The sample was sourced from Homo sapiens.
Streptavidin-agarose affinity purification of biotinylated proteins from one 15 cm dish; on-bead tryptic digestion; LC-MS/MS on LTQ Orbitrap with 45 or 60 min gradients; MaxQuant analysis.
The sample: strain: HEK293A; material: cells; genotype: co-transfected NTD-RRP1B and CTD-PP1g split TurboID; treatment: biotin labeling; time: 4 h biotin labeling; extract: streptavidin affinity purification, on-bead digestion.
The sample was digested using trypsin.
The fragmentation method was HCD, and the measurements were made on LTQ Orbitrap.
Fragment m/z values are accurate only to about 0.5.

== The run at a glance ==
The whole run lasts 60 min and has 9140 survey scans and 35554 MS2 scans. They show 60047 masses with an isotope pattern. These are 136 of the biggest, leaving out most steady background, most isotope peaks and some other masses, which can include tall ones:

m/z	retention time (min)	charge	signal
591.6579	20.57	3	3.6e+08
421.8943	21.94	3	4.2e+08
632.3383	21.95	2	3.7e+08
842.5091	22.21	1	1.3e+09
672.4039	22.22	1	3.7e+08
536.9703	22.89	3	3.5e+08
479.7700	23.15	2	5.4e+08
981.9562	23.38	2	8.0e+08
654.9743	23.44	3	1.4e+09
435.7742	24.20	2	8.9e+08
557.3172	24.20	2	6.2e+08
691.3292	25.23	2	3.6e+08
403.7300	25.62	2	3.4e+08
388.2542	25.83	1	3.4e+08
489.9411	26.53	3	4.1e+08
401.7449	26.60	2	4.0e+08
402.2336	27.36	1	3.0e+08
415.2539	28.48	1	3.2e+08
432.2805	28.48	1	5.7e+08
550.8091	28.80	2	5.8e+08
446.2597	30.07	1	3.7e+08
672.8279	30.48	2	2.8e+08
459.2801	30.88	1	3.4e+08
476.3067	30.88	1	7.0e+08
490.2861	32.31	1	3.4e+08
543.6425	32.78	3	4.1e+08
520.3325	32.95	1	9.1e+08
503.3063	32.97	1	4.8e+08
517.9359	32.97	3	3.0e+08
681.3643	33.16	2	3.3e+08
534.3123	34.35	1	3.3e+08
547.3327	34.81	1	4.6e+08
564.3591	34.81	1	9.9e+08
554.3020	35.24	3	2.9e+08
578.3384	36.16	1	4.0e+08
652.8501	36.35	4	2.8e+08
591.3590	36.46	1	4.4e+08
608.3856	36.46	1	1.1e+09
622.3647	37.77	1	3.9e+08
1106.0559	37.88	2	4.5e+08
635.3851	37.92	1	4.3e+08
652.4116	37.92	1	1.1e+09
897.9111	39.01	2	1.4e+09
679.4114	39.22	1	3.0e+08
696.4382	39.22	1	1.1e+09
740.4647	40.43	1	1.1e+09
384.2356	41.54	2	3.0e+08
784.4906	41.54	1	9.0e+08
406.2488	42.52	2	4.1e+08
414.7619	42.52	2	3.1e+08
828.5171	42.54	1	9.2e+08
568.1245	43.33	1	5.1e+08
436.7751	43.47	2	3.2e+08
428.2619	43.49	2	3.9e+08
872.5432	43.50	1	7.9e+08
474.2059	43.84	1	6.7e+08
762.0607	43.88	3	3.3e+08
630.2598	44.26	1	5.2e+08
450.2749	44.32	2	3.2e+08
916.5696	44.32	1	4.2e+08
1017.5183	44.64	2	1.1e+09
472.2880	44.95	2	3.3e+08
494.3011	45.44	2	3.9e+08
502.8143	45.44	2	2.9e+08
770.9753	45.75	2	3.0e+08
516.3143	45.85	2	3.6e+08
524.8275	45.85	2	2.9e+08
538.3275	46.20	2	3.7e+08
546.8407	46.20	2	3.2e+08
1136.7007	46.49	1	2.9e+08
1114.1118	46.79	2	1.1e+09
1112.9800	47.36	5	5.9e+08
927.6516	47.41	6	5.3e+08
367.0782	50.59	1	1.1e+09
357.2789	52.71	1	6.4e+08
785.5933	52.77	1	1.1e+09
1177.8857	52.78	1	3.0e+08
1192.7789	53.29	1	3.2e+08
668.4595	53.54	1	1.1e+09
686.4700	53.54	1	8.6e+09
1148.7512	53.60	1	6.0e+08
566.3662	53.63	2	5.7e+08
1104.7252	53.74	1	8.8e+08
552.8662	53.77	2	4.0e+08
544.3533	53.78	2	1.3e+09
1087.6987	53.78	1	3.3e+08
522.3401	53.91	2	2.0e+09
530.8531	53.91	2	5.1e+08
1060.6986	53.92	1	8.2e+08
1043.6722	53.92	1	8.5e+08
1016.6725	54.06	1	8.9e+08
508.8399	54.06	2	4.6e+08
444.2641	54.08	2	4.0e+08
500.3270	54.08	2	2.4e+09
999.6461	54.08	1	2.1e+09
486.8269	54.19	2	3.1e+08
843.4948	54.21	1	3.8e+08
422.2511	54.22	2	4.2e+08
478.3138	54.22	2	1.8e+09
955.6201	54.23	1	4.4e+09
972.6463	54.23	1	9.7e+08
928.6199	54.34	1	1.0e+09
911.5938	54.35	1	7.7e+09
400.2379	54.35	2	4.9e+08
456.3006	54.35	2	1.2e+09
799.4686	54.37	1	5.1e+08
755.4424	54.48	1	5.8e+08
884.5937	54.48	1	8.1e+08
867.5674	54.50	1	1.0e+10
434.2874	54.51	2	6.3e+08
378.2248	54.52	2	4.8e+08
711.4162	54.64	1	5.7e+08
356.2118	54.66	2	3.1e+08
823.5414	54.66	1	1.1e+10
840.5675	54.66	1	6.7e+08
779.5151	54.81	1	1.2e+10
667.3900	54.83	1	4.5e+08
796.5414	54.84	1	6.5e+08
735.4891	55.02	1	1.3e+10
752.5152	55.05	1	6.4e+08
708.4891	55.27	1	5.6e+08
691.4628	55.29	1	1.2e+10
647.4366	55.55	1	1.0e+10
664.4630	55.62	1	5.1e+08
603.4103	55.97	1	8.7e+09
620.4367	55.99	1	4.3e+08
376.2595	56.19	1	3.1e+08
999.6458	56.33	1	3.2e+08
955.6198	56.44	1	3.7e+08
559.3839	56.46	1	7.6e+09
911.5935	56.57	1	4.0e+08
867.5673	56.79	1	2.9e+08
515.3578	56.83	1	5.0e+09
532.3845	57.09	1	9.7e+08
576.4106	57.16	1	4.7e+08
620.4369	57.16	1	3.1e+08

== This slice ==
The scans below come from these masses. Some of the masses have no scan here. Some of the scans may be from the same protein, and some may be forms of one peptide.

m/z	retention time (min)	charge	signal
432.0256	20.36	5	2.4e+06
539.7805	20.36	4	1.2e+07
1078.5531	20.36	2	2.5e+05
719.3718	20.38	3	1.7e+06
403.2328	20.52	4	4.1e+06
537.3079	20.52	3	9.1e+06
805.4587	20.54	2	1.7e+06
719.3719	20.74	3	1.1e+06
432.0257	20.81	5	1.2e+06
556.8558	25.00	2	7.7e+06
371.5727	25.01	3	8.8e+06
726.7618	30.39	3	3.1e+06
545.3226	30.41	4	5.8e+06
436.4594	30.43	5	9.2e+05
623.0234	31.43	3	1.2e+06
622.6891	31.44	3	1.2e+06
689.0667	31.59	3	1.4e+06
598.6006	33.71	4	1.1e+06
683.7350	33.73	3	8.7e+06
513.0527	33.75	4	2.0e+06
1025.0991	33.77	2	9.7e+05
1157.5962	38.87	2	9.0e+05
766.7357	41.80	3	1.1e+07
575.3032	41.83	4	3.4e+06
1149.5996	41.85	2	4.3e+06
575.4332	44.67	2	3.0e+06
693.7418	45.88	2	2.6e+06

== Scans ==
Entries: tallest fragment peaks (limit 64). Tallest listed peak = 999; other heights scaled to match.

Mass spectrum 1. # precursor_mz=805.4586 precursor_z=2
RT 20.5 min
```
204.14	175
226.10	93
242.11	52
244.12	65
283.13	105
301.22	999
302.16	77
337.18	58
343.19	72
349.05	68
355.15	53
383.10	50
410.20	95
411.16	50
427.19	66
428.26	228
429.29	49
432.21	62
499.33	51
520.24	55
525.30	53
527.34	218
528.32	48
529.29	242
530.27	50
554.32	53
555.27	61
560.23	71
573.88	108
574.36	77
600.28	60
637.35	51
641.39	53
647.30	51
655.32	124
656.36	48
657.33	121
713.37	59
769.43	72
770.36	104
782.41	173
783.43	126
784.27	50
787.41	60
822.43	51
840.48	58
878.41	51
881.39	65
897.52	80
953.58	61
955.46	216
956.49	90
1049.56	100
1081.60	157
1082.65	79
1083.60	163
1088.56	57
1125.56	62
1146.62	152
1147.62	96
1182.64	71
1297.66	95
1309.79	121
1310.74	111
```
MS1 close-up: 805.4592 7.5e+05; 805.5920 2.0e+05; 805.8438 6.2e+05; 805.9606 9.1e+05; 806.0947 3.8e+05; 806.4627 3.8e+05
Labelled peaks: y2 at 204.14; y3 at 301.22; y4 at 432.21; y5 at 529.29; y6 at 600.28; y7 at 657.33; y8 at 770.36; y10 at 955.46; y11 at 1083.60; y12 at 1182.64; y13 at 1297.66; y14^2+ at 713.37; b4 at 428.26; b5 at 527.34; b6 at 655.32; b8 at 840.48; b9 at 953.58; b11 at 1081.60; b13 at 1309.79; y3-H2O at 283.13; y9-NH3 at 881.39; b4-H2O at 410.20; b6-H2O at 637.35; b8-H2O at 822.43; a5 at 499.33; b4 isotope at 429.29; b5 isotope at 528.32; y5 isotope at 530.27; b6 isotope at 656.36; y10 isotope at 956.49; b11 isotope at 1082.65; b13 isotope at 1310.74
Best match: ALKDVKGQIGAPMPGK
Reliability: firm, 99%

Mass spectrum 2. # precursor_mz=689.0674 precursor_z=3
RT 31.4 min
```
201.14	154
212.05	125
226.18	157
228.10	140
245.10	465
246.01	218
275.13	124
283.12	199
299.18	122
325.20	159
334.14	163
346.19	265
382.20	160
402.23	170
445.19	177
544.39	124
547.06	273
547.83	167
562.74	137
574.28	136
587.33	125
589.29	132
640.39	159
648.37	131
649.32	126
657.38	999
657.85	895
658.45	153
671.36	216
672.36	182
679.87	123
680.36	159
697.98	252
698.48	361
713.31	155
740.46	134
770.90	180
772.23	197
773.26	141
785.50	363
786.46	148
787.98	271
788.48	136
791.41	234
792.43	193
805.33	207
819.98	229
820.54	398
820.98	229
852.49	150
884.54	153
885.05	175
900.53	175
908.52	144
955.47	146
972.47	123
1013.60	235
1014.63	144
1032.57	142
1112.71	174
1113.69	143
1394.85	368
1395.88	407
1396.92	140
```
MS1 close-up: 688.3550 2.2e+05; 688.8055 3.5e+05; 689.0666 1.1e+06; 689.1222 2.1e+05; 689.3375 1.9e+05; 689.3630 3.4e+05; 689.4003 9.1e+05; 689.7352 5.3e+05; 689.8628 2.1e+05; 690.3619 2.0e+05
Labelled peaks: y3 at 275.13; y4 at 346.19; y5 at 445.19; y6 at 544.39; y8 at 785.50; y9 at 900.53; y10 at 1013.60; y11 at 1112.71; y14 at 1394.85; y16^2+ at 819.98; b3 at 299.18; b7 at 671.36; y2-NH3 at 201.14; b12-H2O^2+ or b17^3+ at 574.28; y8 isotope at 786.46; y10 isotope at 1014.63; y11 isotope at 1113.69
Best match: GQIGAPM[+15.9949]PGKVIDIKVVAGAK
Reliability: firm, 99%

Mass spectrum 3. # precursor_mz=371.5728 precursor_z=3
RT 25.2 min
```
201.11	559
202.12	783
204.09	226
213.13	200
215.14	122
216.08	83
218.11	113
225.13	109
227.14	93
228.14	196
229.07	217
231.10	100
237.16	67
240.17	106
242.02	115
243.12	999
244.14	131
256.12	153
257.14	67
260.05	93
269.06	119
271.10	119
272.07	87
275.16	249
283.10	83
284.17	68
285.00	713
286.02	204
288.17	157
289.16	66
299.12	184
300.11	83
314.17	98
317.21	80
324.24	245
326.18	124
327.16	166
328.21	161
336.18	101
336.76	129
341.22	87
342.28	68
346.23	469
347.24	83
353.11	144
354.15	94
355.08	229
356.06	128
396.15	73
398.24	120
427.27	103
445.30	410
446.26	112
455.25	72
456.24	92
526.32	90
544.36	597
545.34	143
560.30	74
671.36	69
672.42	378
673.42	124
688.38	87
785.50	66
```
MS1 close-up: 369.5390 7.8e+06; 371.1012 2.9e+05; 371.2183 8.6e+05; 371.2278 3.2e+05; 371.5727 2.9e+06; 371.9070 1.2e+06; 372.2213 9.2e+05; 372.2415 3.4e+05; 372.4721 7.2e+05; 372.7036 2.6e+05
Relative to scan 2, this peptide measures about 952.48 Da lighter. Shared peaks include scan 2's y3, y4, y5, y6 and y8.
Labelled peaks: y2 at 218.11; y3 at 275.16; y4 at 346.23; y5 at 445.30; y6 at 544.36; y7 at 672.42; y7^2+ at 336.76; y8 at 785.50; b2 at 213.13; b5^2+ at 285.00; y2-NH3 at 201.11; y5 isotope at 446.26; y6 isotope at 545.34; y7 isotope at 673.42
Best match: VIDIKVVAGAK
Reliability: firm, 99%

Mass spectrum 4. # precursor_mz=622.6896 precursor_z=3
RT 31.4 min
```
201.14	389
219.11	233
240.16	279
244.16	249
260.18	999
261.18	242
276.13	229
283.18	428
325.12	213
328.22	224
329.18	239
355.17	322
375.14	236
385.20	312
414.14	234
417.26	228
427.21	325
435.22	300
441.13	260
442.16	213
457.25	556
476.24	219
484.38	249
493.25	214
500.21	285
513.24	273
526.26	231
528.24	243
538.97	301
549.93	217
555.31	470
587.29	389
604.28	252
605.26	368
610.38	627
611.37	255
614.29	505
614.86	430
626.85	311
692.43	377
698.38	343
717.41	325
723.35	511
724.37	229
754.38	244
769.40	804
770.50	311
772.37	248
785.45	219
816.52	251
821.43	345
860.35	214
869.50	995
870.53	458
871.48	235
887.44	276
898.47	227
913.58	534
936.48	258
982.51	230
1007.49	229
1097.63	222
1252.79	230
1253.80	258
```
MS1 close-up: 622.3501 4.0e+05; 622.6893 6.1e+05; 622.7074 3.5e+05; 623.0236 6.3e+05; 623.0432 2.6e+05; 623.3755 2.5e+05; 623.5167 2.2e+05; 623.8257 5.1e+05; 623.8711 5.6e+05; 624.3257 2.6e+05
Labelled peaks: y2 at 260.18; y3 at 375.14; y5 at 587.29; y7 at 772.37; y8 at 869.50; y8^2+ at 435.22; y10 at 1097.63; b5 at 528.24; b7 at 698.38; b8 at 769.40; b8^2+ at 385.20; b13^3+ at 427.21; b17^2+ at 860.35; b3-H2O at 325.12; b8 isotope at 770.50; y8 isotope at 870.53
Best match: DVKGQIGAPMPGKVIDIK
Reliability: firm, 99%

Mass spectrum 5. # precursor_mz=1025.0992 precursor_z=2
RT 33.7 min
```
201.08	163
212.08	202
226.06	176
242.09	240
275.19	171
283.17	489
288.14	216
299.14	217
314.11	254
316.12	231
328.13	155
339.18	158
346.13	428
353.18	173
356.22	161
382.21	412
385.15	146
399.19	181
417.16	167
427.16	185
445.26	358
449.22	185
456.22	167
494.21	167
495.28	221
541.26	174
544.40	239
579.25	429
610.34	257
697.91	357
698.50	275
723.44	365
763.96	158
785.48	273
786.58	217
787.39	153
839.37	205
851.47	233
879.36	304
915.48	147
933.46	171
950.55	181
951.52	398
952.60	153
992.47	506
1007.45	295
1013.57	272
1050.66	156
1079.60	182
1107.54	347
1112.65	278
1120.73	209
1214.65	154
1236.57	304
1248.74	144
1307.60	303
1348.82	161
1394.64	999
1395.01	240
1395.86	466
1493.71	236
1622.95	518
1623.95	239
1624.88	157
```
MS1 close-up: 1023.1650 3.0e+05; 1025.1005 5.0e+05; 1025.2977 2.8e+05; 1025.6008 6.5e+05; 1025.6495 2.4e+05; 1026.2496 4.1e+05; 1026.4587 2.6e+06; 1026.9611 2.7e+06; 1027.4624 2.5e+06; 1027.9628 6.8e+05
Compared with scan 2, the neutral mass is about 16.00 Da lighter. The peaks in common include scan 2's y3, y4, y5, y6, y8, y10, y11 and y14.
Labelled peaks: y3 at 275.19; y4 at 346.13; y5 at 445.26; y6 at 544.40; y8 at 785.48; y10 at 1013.57; y11 at 1112.65; y14 at 1394.64; y14^2+ at 697.91; y15^2+ at 763.96; y16 at 1622.95; b3 at 299.14; b4 at 356.22; b5 at 427.16; y2-NH3 at 201.08; b4-NH3 at 339.18; a5 at 399.19; a4 or y4-H2O at 328.13; y16 isotope at 1623.95
Best match: GQIGAPMPGKVIDIKVVAGAK
Reliability: firm, 99%

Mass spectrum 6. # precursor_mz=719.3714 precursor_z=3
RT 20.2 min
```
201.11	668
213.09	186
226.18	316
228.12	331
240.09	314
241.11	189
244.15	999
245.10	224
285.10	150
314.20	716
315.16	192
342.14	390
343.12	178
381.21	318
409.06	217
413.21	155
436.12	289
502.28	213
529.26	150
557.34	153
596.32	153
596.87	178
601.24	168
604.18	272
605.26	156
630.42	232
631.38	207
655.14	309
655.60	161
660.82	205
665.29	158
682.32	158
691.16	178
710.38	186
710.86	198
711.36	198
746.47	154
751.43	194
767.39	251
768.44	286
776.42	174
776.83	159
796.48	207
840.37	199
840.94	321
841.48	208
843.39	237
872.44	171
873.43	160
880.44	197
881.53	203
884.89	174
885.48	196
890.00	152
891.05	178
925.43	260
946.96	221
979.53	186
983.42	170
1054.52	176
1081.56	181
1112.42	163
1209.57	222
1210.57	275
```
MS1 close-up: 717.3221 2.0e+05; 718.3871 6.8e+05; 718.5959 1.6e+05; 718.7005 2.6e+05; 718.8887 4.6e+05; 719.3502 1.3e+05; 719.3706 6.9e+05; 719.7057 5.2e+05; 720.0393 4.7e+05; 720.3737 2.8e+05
Labelled peaks: y2 at 244.15; y3 at 381.21; y5 at 665.29; y6 at 796.48; y7 at 925.43; y9^2+ at 601.24; y14^2+ at 872.44; b2 at 201.11; b3 at 314.20; b4 at 413.21; b8 at 885.48; b13^2+ at 746.47; y2-H2O at 226.18
Best match: SILVKDTQAM[+15.9949]KEMHFHPK
Reliability: good, 95%

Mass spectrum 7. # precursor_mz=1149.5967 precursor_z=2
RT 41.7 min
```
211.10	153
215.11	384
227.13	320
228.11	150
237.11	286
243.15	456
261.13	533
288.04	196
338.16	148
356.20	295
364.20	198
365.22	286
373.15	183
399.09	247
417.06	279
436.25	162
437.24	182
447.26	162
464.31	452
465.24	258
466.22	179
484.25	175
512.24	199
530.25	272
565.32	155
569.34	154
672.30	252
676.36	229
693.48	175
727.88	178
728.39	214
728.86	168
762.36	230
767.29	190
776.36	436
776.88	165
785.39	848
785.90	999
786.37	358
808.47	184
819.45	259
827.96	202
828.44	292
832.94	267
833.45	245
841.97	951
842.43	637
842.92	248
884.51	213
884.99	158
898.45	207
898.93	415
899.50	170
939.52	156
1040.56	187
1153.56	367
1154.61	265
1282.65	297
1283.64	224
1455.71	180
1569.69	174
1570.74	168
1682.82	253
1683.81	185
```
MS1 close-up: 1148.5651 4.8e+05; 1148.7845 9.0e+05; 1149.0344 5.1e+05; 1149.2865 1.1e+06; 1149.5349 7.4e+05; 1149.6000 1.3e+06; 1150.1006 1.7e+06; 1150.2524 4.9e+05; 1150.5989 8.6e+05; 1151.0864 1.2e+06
Labelled peaks: y2 at 261.13; b3 at 365.22; b4 at 464.31; b5 at 565.32; b6 at 693.48; b7 at 808.47; b8 at 939.52; b9 at 1040.56; b10 at 1153.56; b11 at 1282.65; b13^2+ at 727.88; b14 at 1569.69; b14^2+ at 785.39; b15 at 1682.82; b15^2+ at 841.97; b16^2+ at 898.93; y2-H2O at 243.15; y3-NH3 at 373.15; b2-NH3 at 211.10; b4-NH3 at 447.26; b6-NH3 at 676.36; a4 at 436.25; b10 isotope at 1154.61; b11 isotope at 1283.64; b14 isotope at 1570.74; b15 isotope at 1683.81
Best match: KVHVTKDMTLEGDDLILEIE
Reliability: firm, 99%

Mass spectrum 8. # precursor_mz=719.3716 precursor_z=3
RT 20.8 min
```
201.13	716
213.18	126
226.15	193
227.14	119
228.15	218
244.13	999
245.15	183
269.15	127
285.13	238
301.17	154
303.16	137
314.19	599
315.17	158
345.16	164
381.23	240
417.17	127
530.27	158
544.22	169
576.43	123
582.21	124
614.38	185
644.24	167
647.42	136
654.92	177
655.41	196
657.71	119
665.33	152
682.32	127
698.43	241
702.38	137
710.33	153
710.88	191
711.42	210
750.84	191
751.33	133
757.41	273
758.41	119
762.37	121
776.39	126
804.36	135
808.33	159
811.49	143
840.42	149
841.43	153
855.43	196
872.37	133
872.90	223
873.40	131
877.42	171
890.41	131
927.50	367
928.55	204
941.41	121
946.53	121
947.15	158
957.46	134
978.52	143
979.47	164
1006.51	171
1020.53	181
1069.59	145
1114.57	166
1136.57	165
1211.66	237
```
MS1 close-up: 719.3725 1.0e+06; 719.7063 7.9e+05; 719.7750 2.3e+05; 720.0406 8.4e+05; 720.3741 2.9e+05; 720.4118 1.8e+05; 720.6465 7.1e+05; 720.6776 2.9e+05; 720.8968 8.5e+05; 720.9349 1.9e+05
The same precursor as scan 6. A modification may sit on another residue here, which would move the fragments between the two sites. Shared peaks include scan 6's b2, b3, y2, y3, y5 and y14^2+.
Labelled peaks: y2 at 244.13; y3 at 381.23; y5 at 665.33; y7 at 941.41; y12^2+ at 750.84; y13^2+ at 808.33; y14^2+ at 872.90; y16^2+ at 978.52; b2 at 201.13; b3 at 314.19; b7 at 757.41; b16^2+ at 957.46; y2-H2O at 226.15; y8 or b10-H2O at 1069.59; b7 isotope at 758.41
Best match: SILVKDTQAMKEM[+15.9949]HFHPK
Reliability: good, 95%

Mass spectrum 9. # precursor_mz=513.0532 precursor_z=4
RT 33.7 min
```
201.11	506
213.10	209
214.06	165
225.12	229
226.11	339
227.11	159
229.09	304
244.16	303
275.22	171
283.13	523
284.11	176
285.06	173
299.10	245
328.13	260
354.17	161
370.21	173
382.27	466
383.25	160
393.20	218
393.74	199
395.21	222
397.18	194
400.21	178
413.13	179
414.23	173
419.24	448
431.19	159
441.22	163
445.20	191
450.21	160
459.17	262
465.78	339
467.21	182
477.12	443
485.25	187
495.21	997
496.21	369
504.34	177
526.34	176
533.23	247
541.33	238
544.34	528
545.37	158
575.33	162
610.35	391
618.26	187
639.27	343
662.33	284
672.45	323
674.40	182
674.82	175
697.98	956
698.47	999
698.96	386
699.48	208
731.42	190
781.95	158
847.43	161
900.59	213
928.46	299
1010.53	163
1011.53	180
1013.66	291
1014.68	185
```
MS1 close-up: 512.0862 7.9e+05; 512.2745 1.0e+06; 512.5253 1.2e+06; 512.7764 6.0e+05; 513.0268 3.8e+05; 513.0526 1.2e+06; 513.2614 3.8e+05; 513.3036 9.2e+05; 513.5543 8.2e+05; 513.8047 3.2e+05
The same neutral mass as scan 5, in a different charge state and at about the same time. Recurring here: that scan's b3, y3, y5, y6, y10 and y14^2+.
Labelled peaks: y3 at 275.22; y5 at 445.20; y6 at 544.34; y7 at 672.45; y9 at 900.59; y10 at 1013.66; y14^2+ at 697.98; y14^3+ at 465.78; y17^2+ at 847.43; b3 at 299.10; b12^2+ at 575.33; y6-H2O at 526.34; y6 isotope at 545.37; y10 isotope at 1014.68
Best match: GQIGAPMPGKVIDIKVVAGAK
Reliability: firm, 99%

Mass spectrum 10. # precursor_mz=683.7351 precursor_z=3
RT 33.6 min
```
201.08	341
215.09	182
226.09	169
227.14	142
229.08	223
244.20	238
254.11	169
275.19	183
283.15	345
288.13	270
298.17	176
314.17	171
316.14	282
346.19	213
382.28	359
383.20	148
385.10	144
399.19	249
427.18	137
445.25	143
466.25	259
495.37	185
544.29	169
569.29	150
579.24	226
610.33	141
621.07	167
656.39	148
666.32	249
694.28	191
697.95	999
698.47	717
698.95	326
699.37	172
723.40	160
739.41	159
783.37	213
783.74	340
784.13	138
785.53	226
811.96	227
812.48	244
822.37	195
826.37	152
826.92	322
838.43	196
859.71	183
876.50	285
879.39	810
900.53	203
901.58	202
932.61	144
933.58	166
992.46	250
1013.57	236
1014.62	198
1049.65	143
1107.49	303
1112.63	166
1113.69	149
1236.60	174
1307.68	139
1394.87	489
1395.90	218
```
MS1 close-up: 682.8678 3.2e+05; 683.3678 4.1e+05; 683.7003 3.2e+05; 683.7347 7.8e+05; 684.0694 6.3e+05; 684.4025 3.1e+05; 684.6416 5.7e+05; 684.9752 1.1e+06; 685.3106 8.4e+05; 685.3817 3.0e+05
The same neutral mass as scan 9, in a different charge state and at about the same time. The peaks in common include scan 9's y3, y5, y6, y9, y10 and y14^2+.
Labelled peaks: y3 at 275.19; y4 at 346.19; y5 at 445.25; y6 at 544.29; y8 at 785.53; y9 at 900.53; y10 at 1013.57; y11 at 1112.63; y12^2+ at 621.07; y14 at 1394.87; y14^2+ at 697.95; y16^2+ at 812.48; y18^2+ at 876.50; y19^2+ at 932.61; b5 at 427.18; y2-NH3 at 201.08; a5 at 399.19; y11 isotope at 1113.69; y14 isotope at 1395.90
Best match: GQIGAPMPGKVIDIKVVAGAK
Reliability: firm, 99%

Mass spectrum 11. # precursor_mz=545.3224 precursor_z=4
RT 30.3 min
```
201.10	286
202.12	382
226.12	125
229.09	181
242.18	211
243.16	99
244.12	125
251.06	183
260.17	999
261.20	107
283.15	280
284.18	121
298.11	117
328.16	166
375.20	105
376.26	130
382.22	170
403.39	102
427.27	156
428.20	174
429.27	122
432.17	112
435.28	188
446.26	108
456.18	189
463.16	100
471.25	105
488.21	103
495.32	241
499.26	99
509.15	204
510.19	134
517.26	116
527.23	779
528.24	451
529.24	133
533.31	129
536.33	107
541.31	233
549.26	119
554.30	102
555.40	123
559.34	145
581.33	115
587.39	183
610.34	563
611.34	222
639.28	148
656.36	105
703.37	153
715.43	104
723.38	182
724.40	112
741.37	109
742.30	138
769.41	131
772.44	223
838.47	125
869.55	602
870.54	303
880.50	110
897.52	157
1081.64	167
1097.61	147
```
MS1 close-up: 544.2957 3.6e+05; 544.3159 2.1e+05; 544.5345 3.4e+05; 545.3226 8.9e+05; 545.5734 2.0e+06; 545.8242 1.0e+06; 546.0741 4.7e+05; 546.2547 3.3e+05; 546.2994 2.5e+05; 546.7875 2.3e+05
Compared with scan 4, this peptide measures about 312.21 Da heavier. The peaks in common include that scan's y2, y3, y5, y7, y8, y8^2+ and y10. Moved by the same mass, divided by the ion's charge: that scan's b8 to 1081.64 (b11 here), b8^2+ to 541.31 (b11^2+ here).
Labelled peaks: y2 at 260.17; y3 at 375.20; y4 at 488.21; y5 at 587.39; y6 at 715.43; y7 at 772.44; y8 at 869.55; y8^2+ at 435.28; y10 at 1097.61; y10^2+ at 549.26; b4 at 428.20; b5 at 527.23; b6^2+ at 328.16; b11 at 1081.64; b11^2+ at 541.31; y2-H2O at 242.18; y4-NH3 at 471.25; b15-H2O^2+ at 723.38; a5 at 499.26; y8 isotope at 870.54
Best match: ALKDVKGQIGAPMPGKVIDIK
Reliability: firm, 99%

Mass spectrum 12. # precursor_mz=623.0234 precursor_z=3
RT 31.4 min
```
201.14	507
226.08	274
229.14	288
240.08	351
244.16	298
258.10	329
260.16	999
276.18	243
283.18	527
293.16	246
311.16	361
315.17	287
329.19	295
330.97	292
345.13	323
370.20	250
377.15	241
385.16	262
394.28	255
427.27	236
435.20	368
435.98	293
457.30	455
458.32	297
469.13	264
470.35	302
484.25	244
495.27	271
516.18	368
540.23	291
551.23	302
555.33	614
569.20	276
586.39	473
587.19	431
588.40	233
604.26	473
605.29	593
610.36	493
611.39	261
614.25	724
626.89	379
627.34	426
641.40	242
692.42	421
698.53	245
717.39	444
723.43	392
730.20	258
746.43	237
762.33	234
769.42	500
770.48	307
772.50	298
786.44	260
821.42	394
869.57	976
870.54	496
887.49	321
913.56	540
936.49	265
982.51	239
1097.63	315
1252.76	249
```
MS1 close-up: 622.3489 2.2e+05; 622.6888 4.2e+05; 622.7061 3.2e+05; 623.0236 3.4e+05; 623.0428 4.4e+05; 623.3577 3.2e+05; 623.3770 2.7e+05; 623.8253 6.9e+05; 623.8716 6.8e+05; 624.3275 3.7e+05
Labelled peaks: y2 at 260.16; y7 at 772.50; y8 at 869.57; y10 at 1097.63; y15^2+ at 762.33; b6 at 641.40; b8 at 769.42; b8^2+ at 385.16; b15^2+ at 746.43; a3 at 315.17; b7 or y6-NH3 at 698.53; b8 isotope at 770.48; y8 isotope at 870.54
Best match: DVKGQIGAPMPGKVIDIK as its M+1 isotope
Reliability: firm, 99%

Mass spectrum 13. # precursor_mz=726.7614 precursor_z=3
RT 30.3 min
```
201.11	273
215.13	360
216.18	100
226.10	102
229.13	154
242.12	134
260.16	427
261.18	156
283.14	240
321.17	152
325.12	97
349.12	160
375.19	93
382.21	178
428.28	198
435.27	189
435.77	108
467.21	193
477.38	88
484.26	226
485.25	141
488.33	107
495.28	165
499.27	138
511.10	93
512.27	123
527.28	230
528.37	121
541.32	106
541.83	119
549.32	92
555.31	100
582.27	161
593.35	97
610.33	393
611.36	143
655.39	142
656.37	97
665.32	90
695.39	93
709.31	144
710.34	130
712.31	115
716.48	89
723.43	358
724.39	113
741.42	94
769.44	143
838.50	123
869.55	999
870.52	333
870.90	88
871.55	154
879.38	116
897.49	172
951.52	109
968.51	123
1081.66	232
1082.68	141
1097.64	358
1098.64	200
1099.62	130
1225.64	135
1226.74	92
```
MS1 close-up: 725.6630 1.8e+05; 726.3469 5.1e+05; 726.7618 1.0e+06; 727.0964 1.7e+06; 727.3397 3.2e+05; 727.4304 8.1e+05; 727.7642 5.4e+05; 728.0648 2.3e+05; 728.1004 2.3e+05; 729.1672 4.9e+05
The same neutral mass as scan 11, in a different charge state and at about the same time. Recurring here: scan 11's b11^2+, y2, y3, y4, y8, y8^2+, y10 and y10^2+.
Labelled peaks: y2 at 260.16; y3 at 375.19; y4 at 488.33; y8 at 869.55; y8^2+ at 435.27; y10 at 1097.64; y10^2+ at 549.32; y12 at 1225.64; b4 at 428.28; b5 at 527.28; b9^2+ at 477.38; b11 at 1081.66; b11^2+ at 541.32; b15-H2O^2+ at 723.43; b6 or b13^2+ at 655.39; y8 isotope at 870.52; b11 isotope at 1082.68; y10 isotope at 1098.64; y12 isotope at 1226.74
Best match: ALKDVKGQIGAPMPGKVIDIK
Reliability: firm, 99%

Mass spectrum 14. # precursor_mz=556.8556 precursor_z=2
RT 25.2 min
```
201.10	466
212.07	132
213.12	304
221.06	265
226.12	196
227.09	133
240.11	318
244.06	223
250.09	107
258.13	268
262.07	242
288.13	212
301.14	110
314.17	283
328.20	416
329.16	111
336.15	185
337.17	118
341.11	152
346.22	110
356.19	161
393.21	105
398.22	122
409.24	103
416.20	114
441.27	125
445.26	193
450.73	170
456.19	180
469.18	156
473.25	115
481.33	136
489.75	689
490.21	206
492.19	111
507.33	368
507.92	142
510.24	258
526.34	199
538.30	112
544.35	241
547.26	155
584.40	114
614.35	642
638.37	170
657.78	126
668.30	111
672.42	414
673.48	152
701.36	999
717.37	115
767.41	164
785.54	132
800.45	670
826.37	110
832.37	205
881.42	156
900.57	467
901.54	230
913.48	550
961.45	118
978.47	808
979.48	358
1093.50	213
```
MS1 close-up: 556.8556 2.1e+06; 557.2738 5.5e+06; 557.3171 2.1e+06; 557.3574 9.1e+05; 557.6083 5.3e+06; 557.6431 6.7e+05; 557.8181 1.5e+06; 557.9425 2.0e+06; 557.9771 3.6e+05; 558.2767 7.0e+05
The same neutral mass as scan 3, at another charge and at about the same time. The peaks in common include that scan's b2, y4, y5, y6, y7 and y8.
Labelled peaks: y4 at 346.22; y5 at 445.26; y6 at 544.35; y7 at 672.42; y8 at 785.54; y9 at 900.57; y10^2+ at 507.33; b2 at 213.12; b3 at 328.20; b4 at 441.27; b6 at 668.30; y2-NH3 at 201.10; y3-NH3 at 258.13; y7 isotope at 673.48; y9 isotope at 901.54
Best match: VIDIKVVAGAK
Reliability: firm, 99%

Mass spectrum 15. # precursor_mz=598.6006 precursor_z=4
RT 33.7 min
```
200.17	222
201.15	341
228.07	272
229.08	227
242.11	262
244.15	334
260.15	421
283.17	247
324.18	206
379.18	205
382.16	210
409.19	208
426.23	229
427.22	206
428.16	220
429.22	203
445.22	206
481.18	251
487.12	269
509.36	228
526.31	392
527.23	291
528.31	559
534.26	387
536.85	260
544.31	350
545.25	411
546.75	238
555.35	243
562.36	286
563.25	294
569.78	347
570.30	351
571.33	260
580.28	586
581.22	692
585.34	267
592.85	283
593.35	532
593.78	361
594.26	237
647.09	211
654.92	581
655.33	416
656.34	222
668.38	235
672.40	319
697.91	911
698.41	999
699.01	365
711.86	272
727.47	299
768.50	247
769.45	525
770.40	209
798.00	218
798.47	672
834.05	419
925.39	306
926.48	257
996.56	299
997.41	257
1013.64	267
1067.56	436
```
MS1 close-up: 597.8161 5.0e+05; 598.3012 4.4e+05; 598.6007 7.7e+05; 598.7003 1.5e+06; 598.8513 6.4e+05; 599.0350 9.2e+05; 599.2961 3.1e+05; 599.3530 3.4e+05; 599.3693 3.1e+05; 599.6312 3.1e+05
Relative to scan 5, this peptide measures about 342.19 Da heavier. The peaks in common include scan 5's y5, y6, y10 and y14^2+. Shifted by that mass: scan 5's b4 to 698.41 (b7 here), b5 to 769.45 (b8 here).
Labelled peaks: y5 at 445.22; y6 at 544.31; y7 at 672.40; y10 at 1013.64; y14^2+ at 697.91; b5 at 528.31; b7 at 698.41; b8 at 769.45; y2-H2O at 200.17; y6-H2O at 526.31; y8-NH3 at 768.50; b4-H2O at 382.16; y20^2+ or y10-NH3 at 996.56; b8 isotope at 770.40
Best match: DVKGQIGAPMPGKVIDIKVVAGAK
Reliability: good, 90%

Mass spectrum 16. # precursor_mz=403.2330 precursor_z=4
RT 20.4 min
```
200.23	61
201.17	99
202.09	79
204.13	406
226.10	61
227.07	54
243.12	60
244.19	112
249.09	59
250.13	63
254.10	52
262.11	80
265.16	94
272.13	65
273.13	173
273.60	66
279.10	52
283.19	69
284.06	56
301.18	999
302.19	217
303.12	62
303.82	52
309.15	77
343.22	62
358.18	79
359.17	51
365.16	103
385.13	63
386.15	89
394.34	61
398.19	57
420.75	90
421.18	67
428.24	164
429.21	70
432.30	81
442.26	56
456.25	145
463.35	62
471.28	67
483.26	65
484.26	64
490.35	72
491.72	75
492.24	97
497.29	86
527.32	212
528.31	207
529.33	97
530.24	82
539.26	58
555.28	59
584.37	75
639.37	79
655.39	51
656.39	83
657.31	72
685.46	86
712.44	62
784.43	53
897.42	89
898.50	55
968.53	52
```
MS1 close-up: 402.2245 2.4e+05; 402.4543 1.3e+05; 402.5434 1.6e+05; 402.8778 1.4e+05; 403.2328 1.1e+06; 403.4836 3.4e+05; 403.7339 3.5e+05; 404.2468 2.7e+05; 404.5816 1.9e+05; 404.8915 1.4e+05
The same neutral mass as scan 1, in a different charge state and at about the same time. Recurring here: scan 1's b4, b5, y2, y3 and y4.
Labelled peaks: y2 at 204.13; y3 at 301.18; y4 at 432.30; y5^2+ at 265.16; y8^2+ at 386.15; b4 at 428.24; b5 at 527.32; b7 at 712.44; b8^2+ at 420.75; y3-H2O at 283.19; y7-H2O at 639.37; b10-NH3^2+ or b10-H2O^2+ at 497.29
Best match: ALKDVKGQIGAPMPGK
Reliability: firm, 99%

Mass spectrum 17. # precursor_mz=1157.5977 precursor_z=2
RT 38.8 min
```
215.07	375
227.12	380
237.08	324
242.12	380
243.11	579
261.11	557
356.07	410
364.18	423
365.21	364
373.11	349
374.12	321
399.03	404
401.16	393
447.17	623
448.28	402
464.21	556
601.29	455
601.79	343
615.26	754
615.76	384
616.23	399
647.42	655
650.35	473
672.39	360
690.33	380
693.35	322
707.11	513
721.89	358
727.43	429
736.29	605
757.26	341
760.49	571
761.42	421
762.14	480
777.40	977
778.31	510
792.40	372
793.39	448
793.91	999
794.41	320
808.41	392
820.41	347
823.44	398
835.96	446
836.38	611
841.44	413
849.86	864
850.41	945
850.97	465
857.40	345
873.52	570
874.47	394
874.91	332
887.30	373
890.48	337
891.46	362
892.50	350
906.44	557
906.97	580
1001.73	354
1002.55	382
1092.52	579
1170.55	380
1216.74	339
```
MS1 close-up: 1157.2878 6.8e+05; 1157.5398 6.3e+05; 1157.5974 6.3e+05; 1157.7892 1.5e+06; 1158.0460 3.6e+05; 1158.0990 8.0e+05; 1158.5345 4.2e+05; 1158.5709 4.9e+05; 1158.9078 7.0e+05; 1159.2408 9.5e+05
Against scan 7, this peptide measures about 16.00 Da heavier. Recurring here: scan 7's b4, b6, b7 and y2.
Labelled peaks: y2 at 261.11; b4 at 464.21; b6 at 693.35; b7 at 808.41
Best match: KVHVTKDM[+15.9949]TLEGDDLILEIE
Reliability: good, 90%

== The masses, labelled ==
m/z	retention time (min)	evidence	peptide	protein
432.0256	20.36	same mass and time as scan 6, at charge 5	SILVKDTQAM[+15.9949]KEMHFHPK	PC
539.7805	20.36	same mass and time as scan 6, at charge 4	SILVKDTQAM[+15.9949]KEMHFHPK	PC
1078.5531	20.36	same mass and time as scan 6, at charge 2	SILVKDTQAM[+15.9949]KEMHFHPK	PC
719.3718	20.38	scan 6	SILVKDTQAM[+15.9949]KEMHFHPK	PC
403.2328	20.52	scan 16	ALKDVKGQIGAPMPGK	PC
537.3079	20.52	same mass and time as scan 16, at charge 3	ALKDVKGQIGAPMPGK	PC
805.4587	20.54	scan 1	ALKDVKGQIGAPMPGK	PC
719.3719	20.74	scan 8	SILVKDTQAMKEM[+15.9949]HFHPK	PC
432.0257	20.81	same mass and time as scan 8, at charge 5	SILVKDTQAMKEM[+15.9949]HFHPK	PC
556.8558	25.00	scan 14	VIDIKVVAGAK	PC
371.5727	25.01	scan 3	VIDIKVVAGAK	PC
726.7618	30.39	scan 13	ALKDVKGQIGAPMPGKVIDIK	PC
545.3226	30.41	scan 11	ALKDVKGQIGAPMPGKVIDIK	PC
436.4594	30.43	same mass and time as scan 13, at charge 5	ALKDVKGQIGAPMPGKVIDIK	PC
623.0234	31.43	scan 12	DVKGQIGAPMPGKVIDIK as its M+1 isotope	PC
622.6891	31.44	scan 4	DVKGQIGAPMPGKVIDIK	PC
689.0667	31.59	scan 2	GQIGAPM[+15.9949]PGKVIDIKVVAGAK	PC
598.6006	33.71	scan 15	DVKGQIGAPMPGKVIDIKVVAGAK	PC
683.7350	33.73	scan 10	GQIGAPMPGKVIDIKVVAGAK	PC
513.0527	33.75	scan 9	GQIGAPMPGKVIDIKVVAGAK	PC
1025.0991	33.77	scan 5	GQIGAPMPGKVIDIKVVAGAK	PC
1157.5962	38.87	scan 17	KVHVTKDM[+15.9949]TLEGDDLILEIE	PC
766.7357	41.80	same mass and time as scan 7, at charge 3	KVHVTKDMTLEGDDLILEIE	PC
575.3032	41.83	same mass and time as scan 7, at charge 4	KVHVTKDMTLEGDDLILEIE	PC
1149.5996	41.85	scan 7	KVHVTKDMTLEGDDLILEIE	PC
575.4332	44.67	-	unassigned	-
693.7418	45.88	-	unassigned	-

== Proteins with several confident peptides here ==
- Scans 1, 2, 3, 4, 5, 6, 7, 8, 9, 10, 11, 12, 13, 14, 15, 16 and 17: 8 peptides of Pyruvate carboxylase, mitochondrial (PC, P11498). These scans cover residues 1086-1130 and 1159-1178 of its 1178 residues.